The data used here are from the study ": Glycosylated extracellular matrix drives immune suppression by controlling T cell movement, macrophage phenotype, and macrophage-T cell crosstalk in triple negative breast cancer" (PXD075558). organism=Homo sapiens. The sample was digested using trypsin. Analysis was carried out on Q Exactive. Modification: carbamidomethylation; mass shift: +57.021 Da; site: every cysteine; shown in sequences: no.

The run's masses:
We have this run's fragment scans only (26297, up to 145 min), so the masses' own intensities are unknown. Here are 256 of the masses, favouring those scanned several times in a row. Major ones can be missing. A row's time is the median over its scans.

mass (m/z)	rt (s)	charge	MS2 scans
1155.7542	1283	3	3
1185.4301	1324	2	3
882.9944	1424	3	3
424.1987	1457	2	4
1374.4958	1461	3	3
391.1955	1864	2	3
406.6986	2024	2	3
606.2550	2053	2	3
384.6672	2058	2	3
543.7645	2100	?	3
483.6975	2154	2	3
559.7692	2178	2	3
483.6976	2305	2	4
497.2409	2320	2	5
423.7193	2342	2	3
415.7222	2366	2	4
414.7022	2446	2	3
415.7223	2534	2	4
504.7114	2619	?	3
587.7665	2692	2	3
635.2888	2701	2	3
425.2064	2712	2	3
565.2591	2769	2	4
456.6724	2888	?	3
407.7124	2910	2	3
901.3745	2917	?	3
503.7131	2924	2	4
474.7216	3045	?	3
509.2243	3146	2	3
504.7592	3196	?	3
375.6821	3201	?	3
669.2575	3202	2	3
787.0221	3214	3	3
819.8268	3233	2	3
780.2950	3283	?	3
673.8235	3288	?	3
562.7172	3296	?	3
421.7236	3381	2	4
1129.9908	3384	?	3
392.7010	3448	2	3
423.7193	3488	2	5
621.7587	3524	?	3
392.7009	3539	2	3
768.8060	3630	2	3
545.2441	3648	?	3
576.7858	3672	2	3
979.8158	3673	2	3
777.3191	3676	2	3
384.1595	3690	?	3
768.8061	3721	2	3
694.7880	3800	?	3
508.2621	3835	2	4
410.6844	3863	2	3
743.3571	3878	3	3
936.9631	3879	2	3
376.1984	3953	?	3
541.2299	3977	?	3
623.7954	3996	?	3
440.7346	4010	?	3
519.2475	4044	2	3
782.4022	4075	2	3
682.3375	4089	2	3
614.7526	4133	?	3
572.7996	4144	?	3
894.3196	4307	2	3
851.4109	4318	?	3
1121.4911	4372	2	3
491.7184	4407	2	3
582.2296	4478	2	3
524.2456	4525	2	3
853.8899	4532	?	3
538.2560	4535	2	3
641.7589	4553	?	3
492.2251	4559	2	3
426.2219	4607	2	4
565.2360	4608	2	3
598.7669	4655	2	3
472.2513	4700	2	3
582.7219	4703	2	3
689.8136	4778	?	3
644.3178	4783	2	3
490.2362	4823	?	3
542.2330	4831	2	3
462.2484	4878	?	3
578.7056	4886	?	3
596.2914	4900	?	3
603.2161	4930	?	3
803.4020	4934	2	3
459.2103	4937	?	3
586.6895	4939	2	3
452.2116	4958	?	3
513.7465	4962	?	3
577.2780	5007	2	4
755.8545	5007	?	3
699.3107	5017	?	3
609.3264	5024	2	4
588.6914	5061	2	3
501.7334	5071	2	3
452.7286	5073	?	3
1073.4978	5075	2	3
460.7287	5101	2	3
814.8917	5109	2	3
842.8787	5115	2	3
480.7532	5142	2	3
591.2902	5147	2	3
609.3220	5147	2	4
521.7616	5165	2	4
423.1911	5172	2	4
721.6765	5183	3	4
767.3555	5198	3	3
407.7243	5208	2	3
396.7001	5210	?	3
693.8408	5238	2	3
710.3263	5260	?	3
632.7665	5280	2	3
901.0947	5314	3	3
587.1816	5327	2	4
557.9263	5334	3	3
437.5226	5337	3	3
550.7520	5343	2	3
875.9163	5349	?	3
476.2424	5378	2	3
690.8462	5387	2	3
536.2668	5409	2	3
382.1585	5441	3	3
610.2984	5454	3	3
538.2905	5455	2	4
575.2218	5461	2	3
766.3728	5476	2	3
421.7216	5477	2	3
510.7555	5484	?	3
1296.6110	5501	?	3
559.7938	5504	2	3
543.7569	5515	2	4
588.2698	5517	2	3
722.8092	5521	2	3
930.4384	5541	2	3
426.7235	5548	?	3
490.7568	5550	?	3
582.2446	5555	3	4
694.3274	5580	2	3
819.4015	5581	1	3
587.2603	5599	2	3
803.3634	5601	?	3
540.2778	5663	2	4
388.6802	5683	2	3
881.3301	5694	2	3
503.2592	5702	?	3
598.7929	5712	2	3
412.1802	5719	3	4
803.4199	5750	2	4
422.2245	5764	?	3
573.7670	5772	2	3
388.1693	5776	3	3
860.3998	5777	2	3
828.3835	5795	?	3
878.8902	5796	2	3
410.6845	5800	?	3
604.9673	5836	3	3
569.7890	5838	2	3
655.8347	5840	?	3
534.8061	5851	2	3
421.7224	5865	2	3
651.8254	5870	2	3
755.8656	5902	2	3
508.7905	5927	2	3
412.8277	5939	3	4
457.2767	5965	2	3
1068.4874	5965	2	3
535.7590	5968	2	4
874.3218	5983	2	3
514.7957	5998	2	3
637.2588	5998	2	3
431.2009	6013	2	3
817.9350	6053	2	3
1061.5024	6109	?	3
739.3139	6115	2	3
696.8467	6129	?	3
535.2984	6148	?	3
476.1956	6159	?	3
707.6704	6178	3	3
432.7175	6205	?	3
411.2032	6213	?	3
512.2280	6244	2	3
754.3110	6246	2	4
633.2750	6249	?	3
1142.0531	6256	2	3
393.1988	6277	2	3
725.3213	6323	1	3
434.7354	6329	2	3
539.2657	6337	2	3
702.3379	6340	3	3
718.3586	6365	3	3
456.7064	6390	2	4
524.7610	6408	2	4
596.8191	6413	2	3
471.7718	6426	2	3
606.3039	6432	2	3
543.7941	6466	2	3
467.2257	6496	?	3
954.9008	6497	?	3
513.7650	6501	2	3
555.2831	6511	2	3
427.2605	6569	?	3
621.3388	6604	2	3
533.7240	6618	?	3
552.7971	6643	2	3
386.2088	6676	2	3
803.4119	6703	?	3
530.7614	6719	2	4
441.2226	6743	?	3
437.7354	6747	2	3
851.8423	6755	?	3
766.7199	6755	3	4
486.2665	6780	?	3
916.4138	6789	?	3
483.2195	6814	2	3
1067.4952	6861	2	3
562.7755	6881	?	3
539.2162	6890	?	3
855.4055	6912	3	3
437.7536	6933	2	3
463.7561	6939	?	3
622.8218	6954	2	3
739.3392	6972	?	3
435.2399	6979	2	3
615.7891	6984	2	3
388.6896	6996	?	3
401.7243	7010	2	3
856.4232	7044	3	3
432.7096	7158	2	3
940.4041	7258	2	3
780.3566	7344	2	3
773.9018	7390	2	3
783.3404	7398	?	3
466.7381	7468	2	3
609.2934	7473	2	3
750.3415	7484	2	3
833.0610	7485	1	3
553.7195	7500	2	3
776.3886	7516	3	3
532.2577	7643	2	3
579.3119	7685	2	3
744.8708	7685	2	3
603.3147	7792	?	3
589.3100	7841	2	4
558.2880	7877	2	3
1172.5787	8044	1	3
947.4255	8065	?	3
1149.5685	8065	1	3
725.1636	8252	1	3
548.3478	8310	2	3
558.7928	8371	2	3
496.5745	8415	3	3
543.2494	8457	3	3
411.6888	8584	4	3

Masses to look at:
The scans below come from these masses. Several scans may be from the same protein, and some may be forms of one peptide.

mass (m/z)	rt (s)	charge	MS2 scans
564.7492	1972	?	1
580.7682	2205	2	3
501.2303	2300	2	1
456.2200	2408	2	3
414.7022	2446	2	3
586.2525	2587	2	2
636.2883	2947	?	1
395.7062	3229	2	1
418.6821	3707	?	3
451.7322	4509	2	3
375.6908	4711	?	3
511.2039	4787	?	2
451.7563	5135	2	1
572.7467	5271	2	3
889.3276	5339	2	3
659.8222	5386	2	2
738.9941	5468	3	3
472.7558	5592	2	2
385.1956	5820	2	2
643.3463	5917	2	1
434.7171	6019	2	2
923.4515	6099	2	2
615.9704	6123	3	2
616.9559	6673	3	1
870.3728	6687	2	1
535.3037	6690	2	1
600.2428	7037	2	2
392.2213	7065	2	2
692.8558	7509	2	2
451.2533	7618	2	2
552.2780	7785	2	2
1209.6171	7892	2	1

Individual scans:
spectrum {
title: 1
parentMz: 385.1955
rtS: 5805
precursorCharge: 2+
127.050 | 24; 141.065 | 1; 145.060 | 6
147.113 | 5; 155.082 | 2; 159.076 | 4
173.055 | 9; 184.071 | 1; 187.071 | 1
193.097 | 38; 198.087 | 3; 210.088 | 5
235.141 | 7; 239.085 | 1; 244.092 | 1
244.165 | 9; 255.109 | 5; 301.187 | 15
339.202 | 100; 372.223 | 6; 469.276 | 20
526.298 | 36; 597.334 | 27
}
Marked peaks: 147.113 is y1; 244.165 is y2; 301.187 is y3; 372.223 is y4; 469.276 is y5; 235.141 is y5(2+); 526.298 is y6; 597.334 is y7; 173.055 is b2; 244.092 is b3; 145.060 is a2; 155.082 is int(GP); 159.076 is int(DA-CO); 187.071 is int(DA)
Plausible peptides:
- GDAGPAGPK: 0.99
From: Collagen alpha-1(I) chain (COL1A1, P02452)

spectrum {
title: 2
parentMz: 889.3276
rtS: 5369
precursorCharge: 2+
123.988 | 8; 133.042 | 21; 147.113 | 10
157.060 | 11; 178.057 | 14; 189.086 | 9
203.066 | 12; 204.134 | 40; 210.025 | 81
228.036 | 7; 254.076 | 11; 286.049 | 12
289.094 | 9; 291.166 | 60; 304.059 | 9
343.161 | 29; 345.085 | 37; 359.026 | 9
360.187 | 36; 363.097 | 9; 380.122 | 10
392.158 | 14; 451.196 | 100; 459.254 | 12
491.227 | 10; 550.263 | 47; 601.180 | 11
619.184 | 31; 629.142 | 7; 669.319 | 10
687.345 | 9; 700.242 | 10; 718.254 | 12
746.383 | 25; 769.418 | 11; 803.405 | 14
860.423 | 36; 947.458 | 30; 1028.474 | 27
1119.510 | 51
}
Marked peaks: no ion series assigned
Plausible peptides: not identified

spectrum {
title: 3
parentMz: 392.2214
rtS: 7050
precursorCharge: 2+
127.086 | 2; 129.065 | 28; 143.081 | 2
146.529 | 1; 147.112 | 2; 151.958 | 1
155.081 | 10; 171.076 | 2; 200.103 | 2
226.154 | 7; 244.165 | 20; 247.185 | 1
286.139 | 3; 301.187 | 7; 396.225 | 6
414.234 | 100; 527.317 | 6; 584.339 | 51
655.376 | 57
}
Marked peaks: 147.112 is y1; 244.165 is y2; 301.187 is y3; 414.234 is y4; 527.317 is y5; 584.339 is y6; 655.376 is y7; 129.065 is b2; 200.103 is b3; 226.154 is y2-H2O; 396.225 is y4-H2O; 127.086 is int(GP-CO); 143.081 is int(AA); 155.081 is int(GP); 171.076 is int(P(ox)G)
Plausible peptides:
- GAAGLP(ox)GPK: 0.90
From: Collagen alpha-1(I) chain (COL1A1, P02452)

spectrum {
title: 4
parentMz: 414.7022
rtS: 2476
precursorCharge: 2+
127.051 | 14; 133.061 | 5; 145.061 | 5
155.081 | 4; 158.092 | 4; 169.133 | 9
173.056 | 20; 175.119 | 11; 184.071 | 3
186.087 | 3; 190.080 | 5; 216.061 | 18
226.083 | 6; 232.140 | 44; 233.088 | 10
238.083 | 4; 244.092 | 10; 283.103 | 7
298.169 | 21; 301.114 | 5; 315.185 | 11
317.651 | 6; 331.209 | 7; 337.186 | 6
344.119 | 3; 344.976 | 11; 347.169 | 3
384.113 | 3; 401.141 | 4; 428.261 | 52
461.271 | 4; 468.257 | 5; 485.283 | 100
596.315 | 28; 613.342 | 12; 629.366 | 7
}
Marked peaks: 175.119 is y1; 232.140 is y2; 331.209 is y3; 428.261 is y4; 485.283 is y5; 613.342 is y6; 216.061 is b2; 344.119 is b3; 401.141 is b4; 158.092 is y1-NH3; 468.257 is y5-NH3; 596.315 is y6-NH3; 384.113 is b4-NH3; 155.081 is int(GP); 186.087 is int(QG); 244.092 is int(DQ); 301.114 is int(DQG)
Plausible peptides:
- (carb)-GDQGPVGR: 0.90
From: Collagen alpha-2(I) chain (COL1A2, P08123)

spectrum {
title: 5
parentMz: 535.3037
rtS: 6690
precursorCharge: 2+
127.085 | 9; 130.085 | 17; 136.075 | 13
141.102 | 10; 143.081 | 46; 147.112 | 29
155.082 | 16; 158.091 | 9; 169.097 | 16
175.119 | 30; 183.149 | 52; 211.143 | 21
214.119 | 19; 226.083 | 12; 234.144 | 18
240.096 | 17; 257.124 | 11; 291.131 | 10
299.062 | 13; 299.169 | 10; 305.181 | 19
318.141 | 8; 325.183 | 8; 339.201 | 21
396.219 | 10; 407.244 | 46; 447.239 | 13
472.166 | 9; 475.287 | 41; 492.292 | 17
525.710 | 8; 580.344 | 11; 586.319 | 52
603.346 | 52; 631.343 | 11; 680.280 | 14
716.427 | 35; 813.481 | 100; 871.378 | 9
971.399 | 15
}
Marked peaks: 147.112 is y1; 234.144 is y2; 305.181 is y3; 475.287 is y5; 603.346 is y6; 716.427 is y7; 813.481 is y8; 407.244 is y8(2+); 143.081 is b1; 257.124 is b2; 130.085 is y1-NH3; 586.319 is y6-NH3; 240.096 is b2-NH3; 183.149 is int(PI-CO); 211.143 is int(PI); 299.169 is int(IQG); 339.201 is int(PIQ); 580.344 is int(PIQGLA)
Plausible peptides:
- (carb)-VNPIQGLASK: 0.85
From: Cytochrome c oxidase subunit 4 isoform 1, mitochondrial (COX4I1, P13073)

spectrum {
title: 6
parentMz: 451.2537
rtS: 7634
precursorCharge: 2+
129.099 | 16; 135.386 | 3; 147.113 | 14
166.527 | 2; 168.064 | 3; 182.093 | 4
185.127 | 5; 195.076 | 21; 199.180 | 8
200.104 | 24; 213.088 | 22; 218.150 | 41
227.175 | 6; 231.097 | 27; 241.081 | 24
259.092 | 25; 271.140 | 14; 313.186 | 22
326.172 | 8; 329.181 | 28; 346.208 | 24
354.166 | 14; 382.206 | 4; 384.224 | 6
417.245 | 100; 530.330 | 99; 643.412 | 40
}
Marked peaks: 147.113 is y1; 218.150 is y2; 346.208 is y3; 417.245 is y4; 530.330 is y5; 643.412 is y6; 259.092 is b2; 329.181 is y3-NH3; 241.081 is b2-H2O; 354.166 is b3-H2O; 231.097 is a2; 185.127 is int(LA); 199.180 is int(IL-CO); 200.104 is int(AQ); 227.175 is int(IL); 271.140 is int(AQA); 313.186 is int(LAQ); 384.224 is int(LAQA)
Plausible peptides:
- EEILAQAK: 0.99
From: Myosin-9 (MYH9, P35579)

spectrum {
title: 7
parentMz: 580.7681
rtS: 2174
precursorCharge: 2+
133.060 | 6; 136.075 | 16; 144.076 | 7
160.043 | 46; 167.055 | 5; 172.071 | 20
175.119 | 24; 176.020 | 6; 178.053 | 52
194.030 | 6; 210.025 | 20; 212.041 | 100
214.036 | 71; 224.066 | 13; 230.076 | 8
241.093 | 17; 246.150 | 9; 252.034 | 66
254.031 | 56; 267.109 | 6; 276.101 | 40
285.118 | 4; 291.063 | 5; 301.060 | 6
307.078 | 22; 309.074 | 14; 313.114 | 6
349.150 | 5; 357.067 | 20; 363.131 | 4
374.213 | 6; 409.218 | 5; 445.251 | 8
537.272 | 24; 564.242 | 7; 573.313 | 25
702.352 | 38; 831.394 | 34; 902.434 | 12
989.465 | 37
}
Marked peaks: 175.119 is y1; 374.213 is y3; 445.251 is y4; 573.313 is y5; 702.352 is y6; 831.394 is y7; 902.434 is y8; 989.465 is y9; 172.071 is b1; 241.093 is b2-H2O; 313.114 is b3-NH3; 144.076 is a1
Plausible peptides:
- (carb)-QSAEEQAQAR: 0.80
From: Plectin (PLEC, Q15149), if the peptide is right

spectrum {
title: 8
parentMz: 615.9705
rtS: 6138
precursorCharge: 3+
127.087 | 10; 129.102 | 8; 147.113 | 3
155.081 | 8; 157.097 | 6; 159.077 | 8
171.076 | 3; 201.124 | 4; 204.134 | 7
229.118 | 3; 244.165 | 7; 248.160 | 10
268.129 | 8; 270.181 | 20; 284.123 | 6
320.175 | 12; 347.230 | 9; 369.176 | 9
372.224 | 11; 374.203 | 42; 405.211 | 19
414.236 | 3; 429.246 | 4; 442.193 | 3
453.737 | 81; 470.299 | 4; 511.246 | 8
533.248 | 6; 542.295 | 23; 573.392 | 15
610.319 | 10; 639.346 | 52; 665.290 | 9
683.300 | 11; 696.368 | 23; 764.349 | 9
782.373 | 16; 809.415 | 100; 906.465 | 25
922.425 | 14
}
Marked peaks: 147.113 is y1; 204.134 is y2; 372.224 is y4; 429.246 is y5; 542.295 is y6; 639.346 is y7; 320.175 is y7(2+); 696.368 is y8; 809.415 is y9; 405.211 is y9(2+); 906.465 is y10; 453.737 is y10(2+); 159.077 is b2; 442.193 is b5; 683.300 is b8; 129.102 is y1-H2O; 665.290 is b8-H2O; 922.425 is b11-H2O; 127.087 is int(GP-CO); 155.081 is int(GP); 171.076 is int(GP(ox)); 201.124 is int(IS); 268.129 is int(P(ox)GP); 284.123 is int(GP(ox)P(ox))
Plausible peptides:
- TGP(ox)P(ox)GPSGISGPP(ox)GPP(ox)GPAGK: 0.55
- TGPP(ox)GP(ox)SGISGPP(ox)GPP(ox)GPAGK: 0.15
Same sequence; the site is what is uncertain.
From: Collagen alpha-2(I) chain (COL1A2, P08123), if the peptide is right

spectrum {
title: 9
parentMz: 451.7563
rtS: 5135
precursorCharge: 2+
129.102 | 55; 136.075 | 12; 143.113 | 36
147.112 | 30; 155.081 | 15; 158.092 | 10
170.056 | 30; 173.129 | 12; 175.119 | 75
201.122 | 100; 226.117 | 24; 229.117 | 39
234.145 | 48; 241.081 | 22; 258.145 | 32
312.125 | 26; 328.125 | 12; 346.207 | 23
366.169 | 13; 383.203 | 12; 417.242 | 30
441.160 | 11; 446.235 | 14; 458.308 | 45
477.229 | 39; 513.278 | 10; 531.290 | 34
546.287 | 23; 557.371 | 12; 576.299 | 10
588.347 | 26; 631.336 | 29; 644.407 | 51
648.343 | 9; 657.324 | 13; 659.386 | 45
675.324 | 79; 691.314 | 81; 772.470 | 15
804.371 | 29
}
Marked peaks: 175.119 is y1; 458.308 is y4; 557.371 is y5; 644.407 is y6; 772.470 is y8; 158.092 is y1-NH3; 170.056 is b2-H2O; 328.125 is b4-H2O; 258.145 is int(ASV)
Plausible peptides:
- (carb)-SGASVVAIR: 0.90
From: Heterochromatin protein 1-binding protein 3 (HP1BP3, Q5SSJ5)

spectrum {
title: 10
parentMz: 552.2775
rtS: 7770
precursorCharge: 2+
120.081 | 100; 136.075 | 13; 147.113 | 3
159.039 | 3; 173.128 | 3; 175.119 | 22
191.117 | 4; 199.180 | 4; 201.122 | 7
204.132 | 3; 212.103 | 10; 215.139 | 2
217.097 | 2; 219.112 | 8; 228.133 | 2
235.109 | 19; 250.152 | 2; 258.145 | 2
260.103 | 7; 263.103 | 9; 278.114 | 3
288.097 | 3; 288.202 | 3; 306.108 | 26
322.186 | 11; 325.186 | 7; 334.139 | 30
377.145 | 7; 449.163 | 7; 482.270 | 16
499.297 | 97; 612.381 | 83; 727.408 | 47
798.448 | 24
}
Marked peaks: 175.119 is y1; 288.202 is y2; 499.297 is y4; 250.152 is y4(2+); 612.381 is y5; 727.408 is y6; 798.448 is y7; 159.039 is b1; 306.108 is b2; 377.145 is b3; 482.270 is y4-NH3; 288.097 is b2-H2O; 278.114 is a2; 191.117 is int(FA-CO); 212.103 is int(PN); 219.112 is int(FA); 228.133 is int(NL); 325.186 is int(IPN); 334.139 is int(FAD); 120.081 is imm(F)
Plausible peptides:
- (carb)-DFADIPNLR: 0.85
From: Mimecan (OGN, P20774)

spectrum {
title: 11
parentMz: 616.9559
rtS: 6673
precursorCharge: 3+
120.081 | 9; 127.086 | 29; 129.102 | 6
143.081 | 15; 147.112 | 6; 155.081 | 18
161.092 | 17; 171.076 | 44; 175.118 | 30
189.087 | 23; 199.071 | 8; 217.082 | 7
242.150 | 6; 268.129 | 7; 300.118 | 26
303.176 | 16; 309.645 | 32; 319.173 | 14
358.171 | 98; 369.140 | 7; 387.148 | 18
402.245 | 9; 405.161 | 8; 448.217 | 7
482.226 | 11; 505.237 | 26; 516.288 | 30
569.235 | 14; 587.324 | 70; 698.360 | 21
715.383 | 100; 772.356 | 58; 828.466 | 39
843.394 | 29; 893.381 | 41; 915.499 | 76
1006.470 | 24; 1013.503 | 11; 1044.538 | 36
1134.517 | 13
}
Marked peaks: 175.118 is y1; 319.173 is y3; 448.217 is y4; 505.237 is y5; 309.645 is y6(2+); 358.171 is y7(2+); 772.356 is y8; 843.394 is y9; 1013.503 is y11; 155.081 is b2; 268.129 is b3; 569.235 is b6; 893.381 is b10; 1006.470 is b11; 1134.517 is b13; 127.086 is a2; 143.081 is int(P(ox)G-CO); 171.076 is int(P(ox)G); 189.087 is int(ES-CO); 199.071 is int(ES-H2O); 217.082 is int(ES); 242.150 is int(GLA); 300.118 is int(P(ox)GE); 387.148 is int(P(ox)GES)
Plausible peptides:
- GPP(ox)GPM(ox)GPP(ox)GLAGPP(ox)GESGR: 0.30
- GPP(ox)GP(ox)MGPP(ox)GLAGPP(ox)GESGR: 0.25
- GPP(ox)GPMGP(ox)P(ox)GLAGPP(ox)GESGR: 0.05
- GP(ox)P(ox)GPMGPP(ox)GLAGPP(ox)GESGR: 0.05
Same sequence; the site is what is uncertain.
From: Collagen alpha-1(I) chain (COL1A1, P02452), if the peptide is right

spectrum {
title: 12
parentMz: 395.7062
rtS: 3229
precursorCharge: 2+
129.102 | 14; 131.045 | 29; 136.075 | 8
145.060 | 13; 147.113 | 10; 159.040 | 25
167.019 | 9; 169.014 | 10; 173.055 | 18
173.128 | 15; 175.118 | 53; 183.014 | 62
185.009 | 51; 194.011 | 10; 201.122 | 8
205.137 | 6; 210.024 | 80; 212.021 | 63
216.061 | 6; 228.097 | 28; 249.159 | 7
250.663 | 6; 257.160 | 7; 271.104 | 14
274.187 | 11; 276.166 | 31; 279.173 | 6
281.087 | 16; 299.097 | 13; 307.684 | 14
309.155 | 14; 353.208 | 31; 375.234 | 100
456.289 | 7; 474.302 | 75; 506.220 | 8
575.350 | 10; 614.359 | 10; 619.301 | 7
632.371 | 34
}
Marked peaks: 175.118 is y1; 274.187 is y2; 375.234 is y3; 474.302 is y4; 575.350 is y5; 632.371 is y6; 159.040 is b1; 216.061 is b2; 257.160 is y2-NH3; 456.289 is y4-H2O; 279.173 is y5-H2O(2+); 614.359 is y6-H2O; 307.684 is y6-H2O(2+); 299.097 is b3-H2O; 131.045 is a1; 173.128 is int(TV-CO); 201.122 is int(TV)
Plausible peptides:
- (carb)-DGTVTVR: 0.90
From: Filamin-A (FLNA, P21333) (or a close relative)

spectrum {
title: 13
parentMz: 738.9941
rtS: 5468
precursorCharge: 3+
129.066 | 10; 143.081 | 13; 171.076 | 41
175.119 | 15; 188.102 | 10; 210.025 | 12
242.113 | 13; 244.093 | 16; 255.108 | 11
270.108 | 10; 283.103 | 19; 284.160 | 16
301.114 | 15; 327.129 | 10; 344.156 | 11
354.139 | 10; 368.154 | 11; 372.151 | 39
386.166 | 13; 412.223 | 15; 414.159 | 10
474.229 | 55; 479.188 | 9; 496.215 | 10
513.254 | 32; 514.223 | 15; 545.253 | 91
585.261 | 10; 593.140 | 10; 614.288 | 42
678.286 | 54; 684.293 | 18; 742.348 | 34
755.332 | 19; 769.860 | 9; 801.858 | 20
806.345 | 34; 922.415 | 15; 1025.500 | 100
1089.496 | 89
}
Marked peaks: 175.119 is y1; 474.229 is y4; 678.286 is y6; 806.345 is y7; 1089.496 is y10; 545.253 is y10(2+); 801.858 is y16(2+); 922.415 is y19(2+); 244.093 is b3; 301.114 is b4; 372.151 is b5; 344.156 is y3-NH3; 614.288 is y6-CH4SO; 742.348 is y7-CH4SO; 1025.500 is y10-CH4SO; 513.254 is y10-CH4SO(2+); 769.860 is y16-CH4SO(2+); 283.103 is b4-H2O; 354.139 is b5-H2O; 129.066 is int(AG); 143.081 is int(P(ox)G-CO); 171.076 is int(P(ox)G); 242.113 is int(GAP(ox)); 284.160 is int(P(ox)GL); 386.166 is int(P(ox)GSQ); 514.223 is int(P(ox)GSQGA)
Plausible peptides:
- GDAGAP(ox)GAP(ox)GSQGAP(ox)GLQGM(ox)P(ox)GER: 0.40
From: Collagen alpha-1(I) chain (COL1A1, P02452), if the peptide is right

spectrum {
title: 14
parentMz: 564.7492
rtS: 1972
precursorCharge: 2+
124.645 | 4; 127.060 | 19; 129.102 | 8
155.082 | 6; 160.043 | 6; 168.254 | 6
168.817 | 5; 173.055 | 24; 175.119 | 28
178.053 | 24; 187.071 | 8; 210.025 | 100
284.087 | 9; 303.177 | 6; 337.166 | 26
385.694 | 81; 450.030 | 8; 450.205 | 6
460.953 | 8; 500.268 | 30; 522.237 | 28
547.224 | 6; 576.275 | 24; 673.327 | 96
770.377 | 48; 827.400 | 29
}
Marked peaks: 175.119 is y1; 303.177 is y3; 576.275 is y6; 673.327 is y7; 337.166 is y7(2+); 770.377 is y8; 385.694 is y8(2+); 827.400 is y9; 173.055 is b2; 284.087 is b3-H2O; 155.082 is int(GP); 187.071 is int(EG)
Plausible peptides:
- GDEGPPGSEGAR: 0.99
From: Collagen alpha-1(VI) chain (COL6A1, P12109)

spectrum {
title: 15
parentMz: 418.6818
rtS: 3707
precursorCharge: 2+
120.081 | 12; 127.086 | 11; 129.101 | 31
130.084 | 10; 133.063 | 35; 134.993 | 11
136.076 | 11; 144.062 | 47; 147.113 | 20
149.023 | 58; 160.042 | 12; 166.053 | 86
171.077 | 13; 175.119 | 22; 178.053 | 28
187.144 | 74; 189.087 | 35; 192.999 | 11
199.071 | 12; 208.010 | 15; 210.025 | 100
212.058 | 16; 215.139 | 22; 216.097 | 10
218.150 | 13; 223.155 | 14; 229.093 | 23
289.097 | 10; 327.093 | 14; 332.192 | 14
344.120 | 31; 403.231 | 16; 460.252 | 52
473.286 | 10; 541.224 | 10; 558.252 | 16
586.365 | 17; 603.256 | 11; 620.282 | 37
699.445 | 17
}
Marked peaks: 147.113 is y1; 218.150 is y2; 332.192 is y3; 403.231 is y4; 460.252 is y5; 620.282 is y6; 129.101 is y1-H2O; 130.084 is y1-NH3; 603.256 is y6-NH3; 199.071 is b2-H2O; 189.087 is a2; 289.097 is int(CGA)
Plausible peptides:
- DTCGANAK: 0.99
From: Barrier-to-autointegration factor (BANF1, O75531)

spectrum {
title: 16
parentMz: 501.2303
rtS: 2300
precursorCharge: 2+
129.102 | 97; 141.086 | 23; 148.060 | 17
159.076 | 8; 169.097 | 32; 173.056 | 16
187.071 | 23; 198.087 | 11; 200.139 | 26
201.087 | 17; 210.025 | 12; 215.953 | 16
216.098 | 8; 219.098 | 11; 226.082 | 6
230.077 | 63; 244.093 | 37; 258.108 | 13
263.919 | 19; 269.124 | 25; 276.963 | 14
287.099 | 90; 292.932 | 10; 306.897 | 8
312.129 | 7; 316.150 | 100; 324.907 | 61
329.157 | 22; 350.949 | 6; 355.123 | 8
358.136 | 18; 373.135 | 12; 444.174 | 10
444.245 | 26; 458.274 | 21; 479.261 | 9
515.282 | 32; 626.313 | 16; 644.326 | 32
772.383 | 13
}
Marked peaks: 148.060 is y1; 219.098 is y2; 316.150 is y3; 444.245 is y4; 515.282 is y5; 644.326 is y6; 772.383 is y8; 230.077 is b2; 287.099 is b3; 358.136 is b4; 201.087 is y2-H2O; 626.313 is y6-H2O; 169.097 is int(PA); 173.056 is int(DG); 200.139 is int(AK); 244.093 is int(DGA); 258.108 is int(GAE); 373.135 is int(DGAE)
Plausible peptides:
- (carb)-ADGAEAKPAE: 0.90
From: Myosin-9 (MYH9, P35579)

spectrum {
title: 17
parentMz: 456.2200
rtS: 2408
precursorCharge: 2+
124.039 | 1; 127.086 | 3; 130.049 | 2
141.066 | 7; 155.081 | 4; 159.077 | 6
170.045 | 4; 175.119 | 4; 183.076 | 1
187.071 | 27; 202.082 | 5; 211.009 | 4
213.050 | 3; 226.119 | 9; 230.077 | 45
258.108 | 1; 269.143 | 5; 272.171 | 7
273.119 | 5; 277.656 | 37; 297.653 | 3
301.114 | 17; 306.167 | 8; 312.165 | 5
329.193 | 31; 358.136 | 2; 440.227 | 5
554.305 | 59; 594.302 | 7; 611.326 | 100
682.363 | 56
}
Marked peaks: 175.119 is y1; 272.171 is y2; 329.193 is y3; 554.305 is y5; 277.656 is y5(2+); 611.326 is y6; 306.167 is y6(2+); 682.363 is y7; 230.077 is b2; 301.114 is b3; 358.136 is b4; 312.165 is y3-NH3; 440.227 is y4-NH3; 269.143 is y5-NH3(2+); 594.302 is y6-NH3; 297.653 is y6-NH3(2+); 202.082 is a2; 273.119 is a3; 127.086 is int(GP-CO); 155.081 is int(GP); 226.119 is int(PQ); 258.108 is int(EAG)
Plausible peptides:
- (carb)-GEAGPQGPR: 0.85
From: Collagen alpha-1(I) chain (COL1A1, P02452)

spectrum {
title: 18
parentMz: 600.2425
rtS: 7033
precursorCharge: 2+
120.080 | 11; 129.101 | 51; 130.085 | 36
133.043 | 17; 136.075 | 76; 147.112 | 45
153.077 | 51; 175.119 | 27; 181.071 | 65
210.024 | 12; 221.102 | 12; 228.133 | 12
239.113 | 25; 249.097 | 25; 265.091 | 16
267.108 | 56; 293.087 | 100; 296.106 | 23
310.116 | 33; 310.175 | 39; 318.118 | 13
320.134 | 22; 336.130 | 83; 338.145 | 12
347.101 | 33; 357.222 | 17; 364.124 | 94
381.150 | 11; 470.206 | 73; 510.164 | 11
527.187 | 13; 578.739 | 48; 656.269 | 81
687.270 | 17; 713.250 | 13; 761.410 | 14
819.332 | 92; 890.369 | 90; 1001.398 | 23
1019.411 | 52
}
Marked peaks: 147.112 is y1; 310.175 is y2; 470.206 is y3; 656.269 is y5; 819.332 is y6; 890.369 is y7; 1019.411 is y8; 181.071 is b1; 310.116 is b2; 381.150 is b3; 527.187 is b8(2+); 129.101 is y1-H2O; 130.085 is y1-NH3; 1001.398 is y8-H2O; 153.077 is a1; 347.101 is int(GEC); 510.164 is int(YGEC); 133.043 is imm(C(cam)); 136.075 is imm(Y)
Plausible peptides:
- (carb)-HEAYGECYK: 0.90
From: Collagen alpha-2(VI) chain (COL6A2, P12110)

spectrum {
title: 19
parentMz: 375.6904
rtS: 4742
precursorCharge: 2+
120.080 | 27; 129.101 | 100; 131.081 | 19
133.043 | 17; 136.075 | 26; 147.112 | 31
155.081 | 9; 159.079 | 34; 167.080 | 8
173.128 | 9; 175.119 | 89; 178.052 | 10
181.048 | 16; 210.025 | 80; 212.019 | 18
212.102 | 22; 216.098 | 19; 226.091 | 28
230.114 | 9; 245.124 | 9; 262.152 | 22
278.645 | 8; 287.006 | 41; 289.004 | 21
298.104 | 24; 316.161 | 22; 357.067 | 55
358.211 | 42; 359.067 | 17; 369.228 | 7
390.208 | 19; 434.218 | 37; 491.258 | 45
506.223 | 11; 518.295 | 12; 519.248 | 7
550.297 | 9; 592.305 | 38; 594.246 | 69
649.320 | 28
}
Marked peaks: 175.119 is y1; 262.152 is y2; 390.208 is y3; 491.258 is y4; 592.305 is y5; 649.320 is y6; 159.079 is b2; 245.124 is y2-NH3; 316.161 is y6-H2O(2+); 131.081 is a2
Plausible peptides:
- TGTTQSR: 0.95
From: PDZ and LIM domain protein 5 (PDLIM5, Q96HC4)

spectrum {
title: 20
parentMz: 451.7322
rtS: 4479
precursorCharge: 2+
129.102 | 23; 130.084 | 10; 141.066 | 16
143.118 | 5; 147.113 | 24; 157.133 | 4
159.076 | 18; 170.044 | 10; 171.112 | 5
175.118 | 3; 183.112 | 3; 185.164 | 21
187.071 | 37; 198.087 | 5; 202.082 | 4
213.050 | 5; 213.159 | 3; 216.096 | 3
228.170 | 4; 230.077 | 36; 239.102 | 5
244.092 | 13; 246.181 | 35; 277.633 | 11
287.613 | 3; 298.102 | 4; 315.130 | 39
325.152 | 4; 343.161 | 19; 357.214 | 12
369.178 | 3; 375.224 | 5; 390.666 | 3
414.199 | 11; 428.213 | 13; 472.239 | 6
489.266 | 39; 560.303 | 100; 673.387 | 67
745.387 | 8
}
Marked peaks: 147.113 is y1; 246.181 is y2; 375.224 is y3; 489.266 is y4; 560.303 is y5; 673.387 is y6; 230.077 is b2; 343.161 is b3; 414.199 is b4; 129.102 is y1-H2O; 130.084 is y1-NH3; 228.170 is y2-H2O; 357.214 is y3-H2O; 472.239 is y4-NH3; 325.152 is b3-H2O; 202.082 is a2; 216.096 is int(NE-CO); 244.092 is int(NE); 315.130 is int(ANE); 428.213 is int(ELAN)
Plausible peptides:
- (carb)-GELANEVK: 0.85
From: Myosin-9 (MYH9, P35579)

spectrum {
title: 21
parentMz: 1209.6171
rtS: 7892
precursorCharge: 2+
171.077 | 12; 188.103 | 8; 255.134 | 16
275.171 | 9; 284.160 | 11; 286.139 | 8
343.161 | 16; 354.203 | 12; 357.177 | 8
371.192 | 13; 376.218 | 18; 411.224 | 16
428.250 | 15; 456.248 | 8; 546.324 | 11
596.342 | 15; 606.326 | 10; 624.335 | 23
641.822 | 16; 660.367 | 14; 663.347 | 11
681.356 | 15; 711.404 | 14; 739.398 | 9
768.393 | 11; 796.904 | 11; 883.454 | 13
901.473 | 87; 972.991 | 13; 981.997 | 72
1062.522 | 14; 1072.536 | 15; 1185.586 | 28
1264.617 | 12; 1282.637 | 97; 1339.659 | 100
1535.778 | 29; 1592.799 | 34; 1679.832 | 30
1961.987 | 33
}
Marked peaks: 275.171 is y3; 376.218 is y4; 546.324 is y6; 660.367 is y7; 901.473 is y10; 1072.536 is y12; 1185.586 is y13; 1282.637 is y14; 641.822 is y14(2+); 1339.659 is y15; 1535.778 is y17; 768.393 is y17(2+); 1592.799 is y18; 796.904 is y18(2+); 1679.832 is y19; 981.997 is y22(2+); 286.139 is b3; 343.161 is b4; 456.248 is b5; 739.398 is b8; 883.454 is b10; 1264.617 is y14-H2O; 972.991 is y22-H2O(2+); 428.250 is a5; 711.404 is a8; 171.077 is int(P(ox)G); 284.160 is int(GLP(ox)); 371.192 is int(P(ox)GLS)
Plausible peptides:
- GEVGLP(ox)GLSGPVGPP(ox)GNP(ox)GANGLTGAK: 0.70
From: Collagen alpha-2(I) chain (COL1A2, P08123), if the peptide is right

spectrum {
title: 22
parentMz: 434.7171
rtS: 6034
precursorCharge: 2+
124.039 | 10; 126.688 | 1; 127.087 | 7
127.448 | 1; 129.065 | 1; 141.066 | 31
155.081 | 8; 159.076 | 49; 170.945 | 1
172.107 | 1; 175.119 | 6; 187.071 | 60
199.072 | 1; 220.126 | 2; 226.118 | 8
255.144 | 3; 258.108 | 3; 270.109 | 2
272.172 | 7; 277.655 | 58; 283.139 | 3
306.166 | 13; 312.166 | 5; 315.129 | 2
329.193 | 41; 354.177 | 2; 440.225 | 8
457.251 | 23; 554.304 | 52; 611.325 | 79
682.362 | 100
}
Compared with scan 17, the neutral mass is about 43.01 Da lighter. Shared peaks include that scan's y1, y2, y3, y5, y5(2+), y6, y6(2+) and y7. Moved by the same mass: scan 17's b2 to 187.071, b3 to 258.108, b4 to 315.129.
Marked peaks: 175.119 is y1; 272.172 is y2; 329.193 is y3; 457.251 is y4; 554.304 is y5; 277.655 is y5(2+); 611.325 is y6; 306.166 is y6(2+); 682.362 is y7; 187.071 is b2; 258.108 is b3; 315.129 is b4; 255.144 is y2-NH3; 312.166 is y3-NH3; 440.225 is y4-NH3; 159.076 is a2; 127.087 is int(GP-CO); 129.065 is int(AG); 155.081 is int(GP); 226.118 is int(PQ); 283.139 is int(GPQ); 354.177 is int(AGPQ)
Plausible peptides:
- GEAGPQGPR: 0.99
From: Collagen alpha-1(I) chain (COL1A1, P02452)

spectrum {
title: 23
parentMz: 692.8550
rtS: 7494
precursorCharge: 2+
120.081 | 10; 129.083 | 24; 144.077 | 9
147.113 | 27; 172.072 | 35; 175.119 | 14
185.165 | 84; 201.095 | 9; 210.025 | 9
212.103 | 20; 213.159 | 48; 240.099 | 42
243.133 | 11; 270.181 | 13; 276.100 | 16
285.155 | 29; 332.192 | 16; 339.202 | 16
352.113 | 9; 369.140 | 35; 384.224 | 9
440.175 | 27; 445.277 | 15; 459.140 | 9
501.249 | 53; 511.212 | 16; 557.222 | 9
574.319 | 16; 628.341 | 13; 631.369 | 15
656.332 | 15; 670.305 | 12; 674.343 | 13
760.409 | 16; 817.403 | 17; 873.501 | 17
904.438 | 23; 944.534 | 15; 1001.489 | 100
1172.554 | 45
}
Marked peaks: 147.113 is y1; 332.192 is y3; 445.277 is y4; 574.319 is y5; 817.403 is y7; 904.438 is y8; 1001.489 is y9; 501.249 is y9(2+); 1172.554 is y11; 213.159 is b2; 270.181 is b3; 384.224 is b4; 185.165 is a2; 144.077 is int(GN-CO); 172.072 is int(GN); 212.103 is int(NP); 243.133 is int(EL); 285.155 is int(LGN); 557.222 is int(PSNEE); 670.305 is int(PSNEEL)
Plausible peptides:
- VLGNPSNEELNAK: 0.99
From: Myosin light chain 1/3, skeletal muscle isoform (MYL1, P05976)

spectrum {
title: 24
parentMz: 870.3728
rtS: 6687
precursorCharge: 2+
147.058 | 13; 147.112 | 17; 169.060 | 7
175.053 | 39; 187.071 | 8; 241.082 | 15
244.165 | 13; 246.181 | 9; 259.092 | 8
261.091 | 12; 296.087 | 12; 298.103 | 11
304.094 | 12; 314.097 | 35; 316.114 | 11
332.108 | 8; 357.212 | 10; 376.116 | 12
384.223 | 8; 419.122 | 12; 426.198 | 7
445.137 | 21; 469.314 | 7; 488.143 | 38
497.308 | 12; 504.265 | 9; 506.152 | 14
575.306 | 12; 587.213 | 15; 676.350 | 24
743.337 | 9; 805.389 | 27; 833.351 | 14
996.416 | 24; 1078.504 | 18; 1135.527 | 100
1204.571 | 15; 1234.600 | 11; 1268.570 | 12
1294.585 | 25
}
Marked peaks: 147.112 is y1; 246.181 is y2; 504.265 is y4; 575.306 is y5; 676.350 is y6; 805.389 is y7; 1078.504 is y9; 1135.527 is y10; 1234.600 is y11; 175.053 is b1; 304.094 is b2; 419.122 is b3; 506.152 is b4; 357.212 is y3-H2O; 488.143 is b4-H2O; 587.213 is b5-H2O; 147.058 is a1; 241.082 is int(EE-H2O); 259.092 is int(EE); 314.097 is int(EDS-H2O); 332.108 is int(EDS)
Plausible peptides:
- (carb)-MEDSVGCLETAEEVK: 0.90
From: Myosin-9 (MYH9, P35579)

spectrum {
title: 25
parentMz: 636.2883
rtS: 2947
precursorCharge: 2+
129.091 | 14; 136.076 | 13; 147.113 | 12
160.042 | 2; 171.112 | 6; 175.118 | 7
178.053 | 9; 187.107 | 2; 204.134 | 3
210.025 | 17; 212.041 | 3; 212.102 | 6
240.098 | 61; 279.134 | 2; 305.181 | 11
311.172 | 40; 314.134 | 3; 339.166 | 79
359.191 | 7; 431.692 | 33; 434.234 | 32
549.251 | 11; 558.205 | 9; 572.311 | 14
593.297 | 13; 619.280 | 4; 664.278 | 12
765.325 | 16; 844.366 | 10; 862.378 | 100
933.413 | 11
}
Marked peaks: 147.113 is y1; 204.134 is y2; 305.181 is y3; 549.251 is y5; 664.278 is y6; 765.325 is y7; 862.378 is y8; 431.692 is y8(2+); 933.413 is y9; 240.098 is b2; 339.166 is b3; 187.107 is y2-NH3; 844.366 is y8-H2O; 212.102 is a2; 311.172 is a3; 171.112 is int(VA); 314.134 is int(PTD); 558.205 is int(PTDDE)
Plausible peptides:
- (pyro)-QQVAPTDDETGK: 0.99
From: Spectrin alpha chain, non-erythrocytic 1 (SPTAN1, Q13813)

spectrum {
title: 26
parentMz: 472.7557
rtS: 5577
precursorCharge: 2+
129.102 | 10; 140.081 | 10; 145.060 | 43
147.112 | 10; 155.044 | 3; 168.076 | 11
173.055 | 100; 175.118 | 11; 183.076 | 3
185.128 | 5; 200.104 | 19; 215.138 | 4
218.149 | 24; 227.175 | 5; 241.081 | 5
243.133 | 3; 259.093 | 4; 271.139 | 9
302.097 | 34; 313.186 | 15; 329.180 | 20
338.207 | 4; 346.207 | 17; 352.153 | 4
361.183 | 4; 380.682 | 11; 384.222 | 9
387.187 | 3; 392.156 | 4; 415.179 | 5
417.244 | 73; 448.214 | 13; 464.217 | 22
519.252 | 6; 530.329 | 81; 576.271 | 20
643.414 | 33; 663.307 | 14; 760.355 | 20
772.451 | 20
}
Against scan 6, the neutral mass is about 43.00 Da heavier. The peaks in common include that scan's y1, y2, y3, y4, y5 and y6. Shifted by that mass: that scan's b2 to 302.097.
Marked peaks: 147.112 is y1; 218.149 is y2; 346.207 is y3; 417.244 is y4; 530.329 is y5; 643.414 is y6; 772.451 is y7; 173.055 is b1; 302.097 is b2; 415.179 is b3; 129.102 is y1-H2O; 329.180 is y3-NH3; 145.060 is a1; 387.187 is a3; 185.128 is int(LA); 200.104 is int(AQ); 215.138 is int(EI-CO); 227.175 is int(IL); 243.133 is int(EI); 271.139 is int(AQA); 313.186 is int(LAQ); 384.222 is int(LAQA)
Plausible peptides:
- (carb)-EEILAQAK: 0.90
From: Myosin-9 (MYH9, P35579)

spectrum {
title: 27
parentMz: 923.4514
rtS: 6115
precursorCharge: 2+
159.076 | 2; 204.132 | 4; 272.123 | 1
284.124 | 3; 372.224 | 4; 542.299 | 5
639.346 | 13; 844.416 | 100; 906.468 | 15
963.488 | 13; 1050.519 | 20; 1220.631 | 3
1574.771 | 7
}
Marked peaks: 204.132 is y2; 372.224 is y4; 639.346 is y7; 906.468 is y10; 963.488 is y11; 1050.519 is y12; 1220.631 is y14; 1574.771 is y18; 844.416 is y19(2+); 159.076 is b2; 272.123 is b3; 284.124 is int(GP(ox)P(ox))
Plausible peptides:
- TGP(ox)P(ox)GPSGISGPP(ox)GPP(ox)GPAGK: 0.65
From: Collagen alpha-2(I) chain (COL1A2, P08123), if the peptide is right

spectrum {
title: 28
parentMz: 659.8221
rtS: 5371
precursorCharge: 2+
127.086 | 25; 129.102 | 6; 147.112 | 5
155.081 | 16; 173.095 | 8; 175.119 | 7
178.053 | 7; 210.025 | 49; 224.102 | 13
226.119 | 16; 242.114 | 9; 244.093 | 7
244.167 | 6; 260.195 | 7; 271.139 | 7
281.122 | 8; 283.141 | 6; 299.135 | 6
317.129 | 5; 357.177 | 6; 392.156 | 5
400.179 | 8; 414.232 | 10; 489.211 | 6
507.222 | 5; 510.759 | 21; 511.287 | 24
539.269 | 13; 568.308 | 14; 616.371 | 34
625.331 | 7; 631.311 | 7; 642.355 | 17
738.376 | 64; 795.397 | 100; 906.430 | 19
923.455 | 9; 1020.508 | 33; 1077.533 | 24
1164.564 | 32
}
Marked peaks: 147.112 is y1; 244.167 is y2; 414.232 is y4; 511.287 is y5; 568.308 is y6; 625.331 is y7; 738.376 is y8; 795.397 is y9; 923.455 is y10; 1020.508 is y11; 510.759 is y11(2+); 1077.533 is y12; 539.269 is y12(2+); 1164.564 is y13; 631.311 is y14(2+); 155.081 is b2; 242.114 is b3; 299.135 is b4; 129.102 is y1-H2O; 906.430 is y10-NH3; 224.102 is b3-H2O; 281.122 is b4-H2O; 507.222 is b6-NH3; 127.086 is a2; 271.139 is a4; 226.119 is int(PQ); 283.141 is int(GPQ)
Plausible peptides:
- GPSGPQGP(ox)GGPP(ox)GPK: 0.75
From: Collagen alpha-1(I) chain (COL1A1, P02452), if the peptide is right

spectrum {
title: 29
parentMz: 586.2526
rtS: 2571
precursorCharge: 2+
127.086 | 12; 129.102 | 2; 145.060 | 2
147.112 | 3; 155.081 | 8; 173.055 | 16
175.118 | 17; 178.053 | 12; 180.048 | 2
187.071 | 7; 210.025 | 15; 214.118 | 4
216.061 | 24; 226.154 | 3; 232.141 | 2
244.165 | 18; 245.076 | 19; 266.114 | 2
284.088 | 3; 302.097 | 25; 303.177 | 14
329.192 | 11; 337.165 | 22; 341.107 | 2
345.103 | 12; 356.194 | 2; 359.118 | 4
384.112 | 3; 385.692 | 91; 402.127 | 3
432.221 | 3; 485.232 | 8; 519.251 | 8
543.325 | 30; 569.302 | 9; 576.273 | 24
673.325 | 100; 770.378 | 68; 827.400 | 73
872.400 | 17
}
Relative to scan 14, this peptide measures about 43.01 Da heavier. Recurring here: scan 14's y1, y3, y6, y7, y7(2+), y8, y8(2+) and y9. Shifted by that mass: that scan's b2 to 216.061.
Marked peaks: 175.118 is y1; 303.177 is y3; 432.221 is y4; 519.251 is y5; 576.273 is y6; 673.325 is y7; 337.165 is y7(2+); 770.378 is y8; 385.692 is y8(2+); 827.400 is y9; 216.061 is b2; 345.103 is b3; 402.127 is b4; 384.112 is b4-H2O; 127.086 is int(GP-CO); 145.060 is int(GS); 155.081 is int(GP); 187.071 is int(EG); 245.076 is int(DE); 284.088 is int(DEG-H2O); 302.097 is int(DEG)
Plausible peptides:
- (carb)-GDEGPPGSEGAR: 0.80
From: Collagen alpha-1(VI) chain (COL6A1, P12109), if the peptide is right

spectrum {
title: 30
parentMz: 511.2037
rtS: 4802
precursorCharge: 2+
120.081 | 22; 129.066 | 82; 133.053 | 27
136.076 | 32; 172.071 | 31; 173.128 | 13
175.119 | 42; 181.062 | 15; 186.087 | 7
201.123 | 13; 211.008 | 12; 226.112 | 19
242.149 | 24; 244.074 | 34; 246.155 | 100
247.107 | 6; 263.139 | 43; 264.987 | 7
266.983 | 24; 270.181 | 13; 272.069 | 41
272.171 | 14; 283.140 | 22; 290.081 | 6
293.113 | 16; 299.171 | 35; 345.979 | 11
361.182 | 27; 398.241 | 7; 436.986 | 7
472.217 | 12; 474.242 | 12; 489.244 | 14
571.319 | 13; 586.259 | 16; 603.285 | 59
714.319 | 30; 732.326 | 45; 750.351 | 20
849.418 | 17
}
Marked peaks: 175.119 is y1; 246.155 is y2; 361.182 is y3; 489.244 is y4; 603.285 is y5; 732.326 is y6; 290.081 is b2; 472.217 is y4-NH3; 586.259 is y5-NH3; 714.319 is y6-H2O; 272.069 is b2-H2O
Plausible peptides:
- ECENQDAR: 0.99
From: Versican core protein (VCAN, P13611)

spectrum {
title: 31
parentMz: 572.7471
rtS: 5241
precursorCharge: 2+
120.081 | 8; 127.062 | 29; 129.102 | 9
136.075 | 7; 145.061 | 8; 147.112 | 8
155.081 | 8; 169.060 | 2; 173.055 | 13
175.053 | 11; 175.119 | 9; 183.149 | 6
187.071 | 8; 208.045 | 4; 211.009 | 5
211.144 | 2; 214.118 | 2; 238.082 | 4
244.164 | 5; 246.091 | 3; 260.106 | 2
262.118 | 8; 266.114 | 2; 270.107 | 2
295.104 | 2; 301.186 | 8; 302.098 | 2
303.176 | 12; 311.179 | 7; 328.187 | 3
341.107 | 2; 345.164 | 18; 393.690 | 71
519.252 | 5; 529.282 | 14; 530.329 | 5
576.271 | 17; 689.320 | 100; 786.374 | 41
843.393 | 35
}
Relative to scan 14, the neutral mass is about 16.00 Da heavier. The peaks in common include that scan's b2, y1, y3 and y6. Moved by the same mass, divided by the ion's charge: scan 14's y7 to 689.320, y7(2+) to 345.164, y8 to 786.374, y8(2+) to 393.690, y9 to 843.393.
Marked peaks: 175.119 is y1; 303.176 is y3; 519.252 is y5; 576.271 is y6; 689.320 is y7; 345.164 is y7(2+); 786.374 is y8; 393.690 is y8(2+); 843.393 is y9; 173.055 is b2; 302.098 is b3; 341.107 is b4-H2O; 145.061 is a2; 155.081 is int(GP); 169.060 is int(EG-H2O); 187.071 is int(EG)
Plausible peptides:
- GDEGPP(ox)GSEGAR: 0.90
From: Collagen alpha-1(VI) chain (COL6A1, P12109)

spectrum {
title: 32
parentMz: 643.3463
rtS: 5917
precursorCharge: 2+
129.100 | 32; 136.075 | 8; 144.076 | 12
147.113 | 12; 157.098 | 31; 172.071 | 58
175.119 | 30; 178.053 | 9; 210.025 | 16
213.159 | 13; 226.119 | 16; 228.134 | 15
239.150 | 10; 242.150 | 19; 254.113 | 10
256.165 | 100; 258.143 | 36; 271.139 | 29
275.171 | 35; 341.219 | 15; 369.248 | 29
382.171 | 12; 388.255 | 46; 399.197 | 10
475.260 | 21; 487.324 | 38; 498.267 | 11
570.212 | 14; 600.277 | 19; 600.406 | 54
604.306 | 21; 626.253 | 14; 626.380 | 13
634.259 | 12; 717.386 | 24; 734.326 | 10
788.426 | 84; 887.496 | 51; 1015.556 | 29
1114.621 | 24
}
Marked peaks: 175.119 is y1; 475.260 is y4; 604.306 is y5; 717.386 is y6; 788.426 is y7; 887.496 is y8; 1015.556 is y9; 1114.621 is y10; 172.071 is b1; 271.139 is b2; 399.197 is b3; 498.267 is b4; 254.113 is b2-NH3; 382.171 is b3-NH3; 144.076 is a1; 228.134 is int(VQ)
Plausible peptides:
- (carb)-QVQVALETAQR: 0.85
From: Plectin (PLEC, Q15149)

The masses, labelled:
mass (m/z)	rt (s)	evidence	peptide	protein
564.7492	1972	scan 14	GDEGPPGSEGAR	COL6A1
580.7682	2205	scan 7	(carb)-QSAEEQAQAR (uncertain)	PLEC, if the peptide is right
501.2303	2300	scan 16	(carb)-ADGAEAKPAE	MYH9
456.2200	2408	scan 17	(carb)-GEAGPQGPR	COL1A1
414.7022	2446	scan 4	(carb)-GDQGPVGR	COL1A2
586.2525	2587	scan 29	(carb)-GDEGPPGSEGAR (uncertain)	COL6A1, if the peptide is right
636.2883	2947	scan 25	(pyro)-QQVAPTDDETGK	SPTAN1
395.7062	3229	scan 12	(carb)-DGTVTVR	FLNA (or a close relative)
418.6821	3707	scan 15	DTCGANAK	BANF1
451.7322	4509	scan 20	(carb)-GELANEVK	MYH9
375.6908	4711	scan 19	TGTTQSR	PDLIM5
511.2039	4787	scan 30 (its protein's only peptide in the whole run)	ECENQDAR	VCAN (rests on one peptide)
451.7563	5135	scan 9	(carb)-SGASVVAIR	HP1BP3
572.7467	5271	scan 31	GDEGPP(ox)GSEGAR	COL6A1
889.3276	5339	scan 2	unknown	-
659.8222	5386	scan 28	GPSGPQGP(ox)GGPP(ox)GPK (uncertain)	COL1A1, if the peptide is right
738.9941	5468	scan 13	GDAGAP(ox)GAP(ox)GSQGAP(ox)GLQGM(ox)P(ox)GER (only a guess)	COL1A1, if the peptide is right
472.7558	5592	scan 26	(carb)-EEILAQAK	MYH9
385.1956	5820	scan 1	GDAGPAGPK	COL1A1
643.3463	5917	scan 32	(carb)-QVQVALETAQR	PLEC
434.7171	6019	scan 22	GEAGPQGPR	COL1A1
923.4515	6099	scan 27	TGP(ox)P(ox)GPSGISGPP(ox)GPP(ox)GPAGK (uncertain)	COL1A2, if the peptide is right
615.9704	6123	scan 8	TGP(ox)P(ox)GPSGISGPP(ox)GPP(ox)GPAGK (uncertain)	COL1A2, if the peptide is right
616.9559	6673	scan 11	GPP(ox)GPM(ox)GPP(ox)GLAGPP(ox)GESGR (only a guess)	COL1A1, if the peptide is right
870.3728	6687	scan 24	(carb)-MEDSVGCLETAEEVK	MYH9
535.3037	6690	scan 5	(carb)-VNPIQGLASK	COX4I1
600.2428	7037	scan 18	(carb)-HEAYGECYK	COL6A2
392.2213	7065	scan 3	GAAGLP(ox)GPK	COL1A1
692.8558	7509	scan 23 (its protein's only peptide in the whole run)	VLGNPSNEELNAK	MYL1 (rests on one peptide)
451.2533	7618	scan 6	EEILAQAK	MYH9
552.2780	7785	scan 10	(carb)-DFADIPNLR	OGN
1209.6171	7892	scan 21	GEVGLP(ox)GLSGPVGPP(ox)GNP(ox)GANGLTGAK (uncertain)	COL1A2, if the peptide is right

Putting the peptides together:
- Scans 1, 3, 17 and 22: 3 peptides of Collagen alpha-1(I) chain (COL1A1, P02452). These scans cover residues 278-286, 353-361 and 734-742 of its 1464 residues. Scans 11, 13 and 28 may belong here too.
- Scans 6, 16, 20, 24 and 26: 4 peptides of Myosin-9 (MYH9, P35579). These scans cover residues 1227-1234, 1373-1387, 1662-1669 and 1951-1960 of its 1960 residues.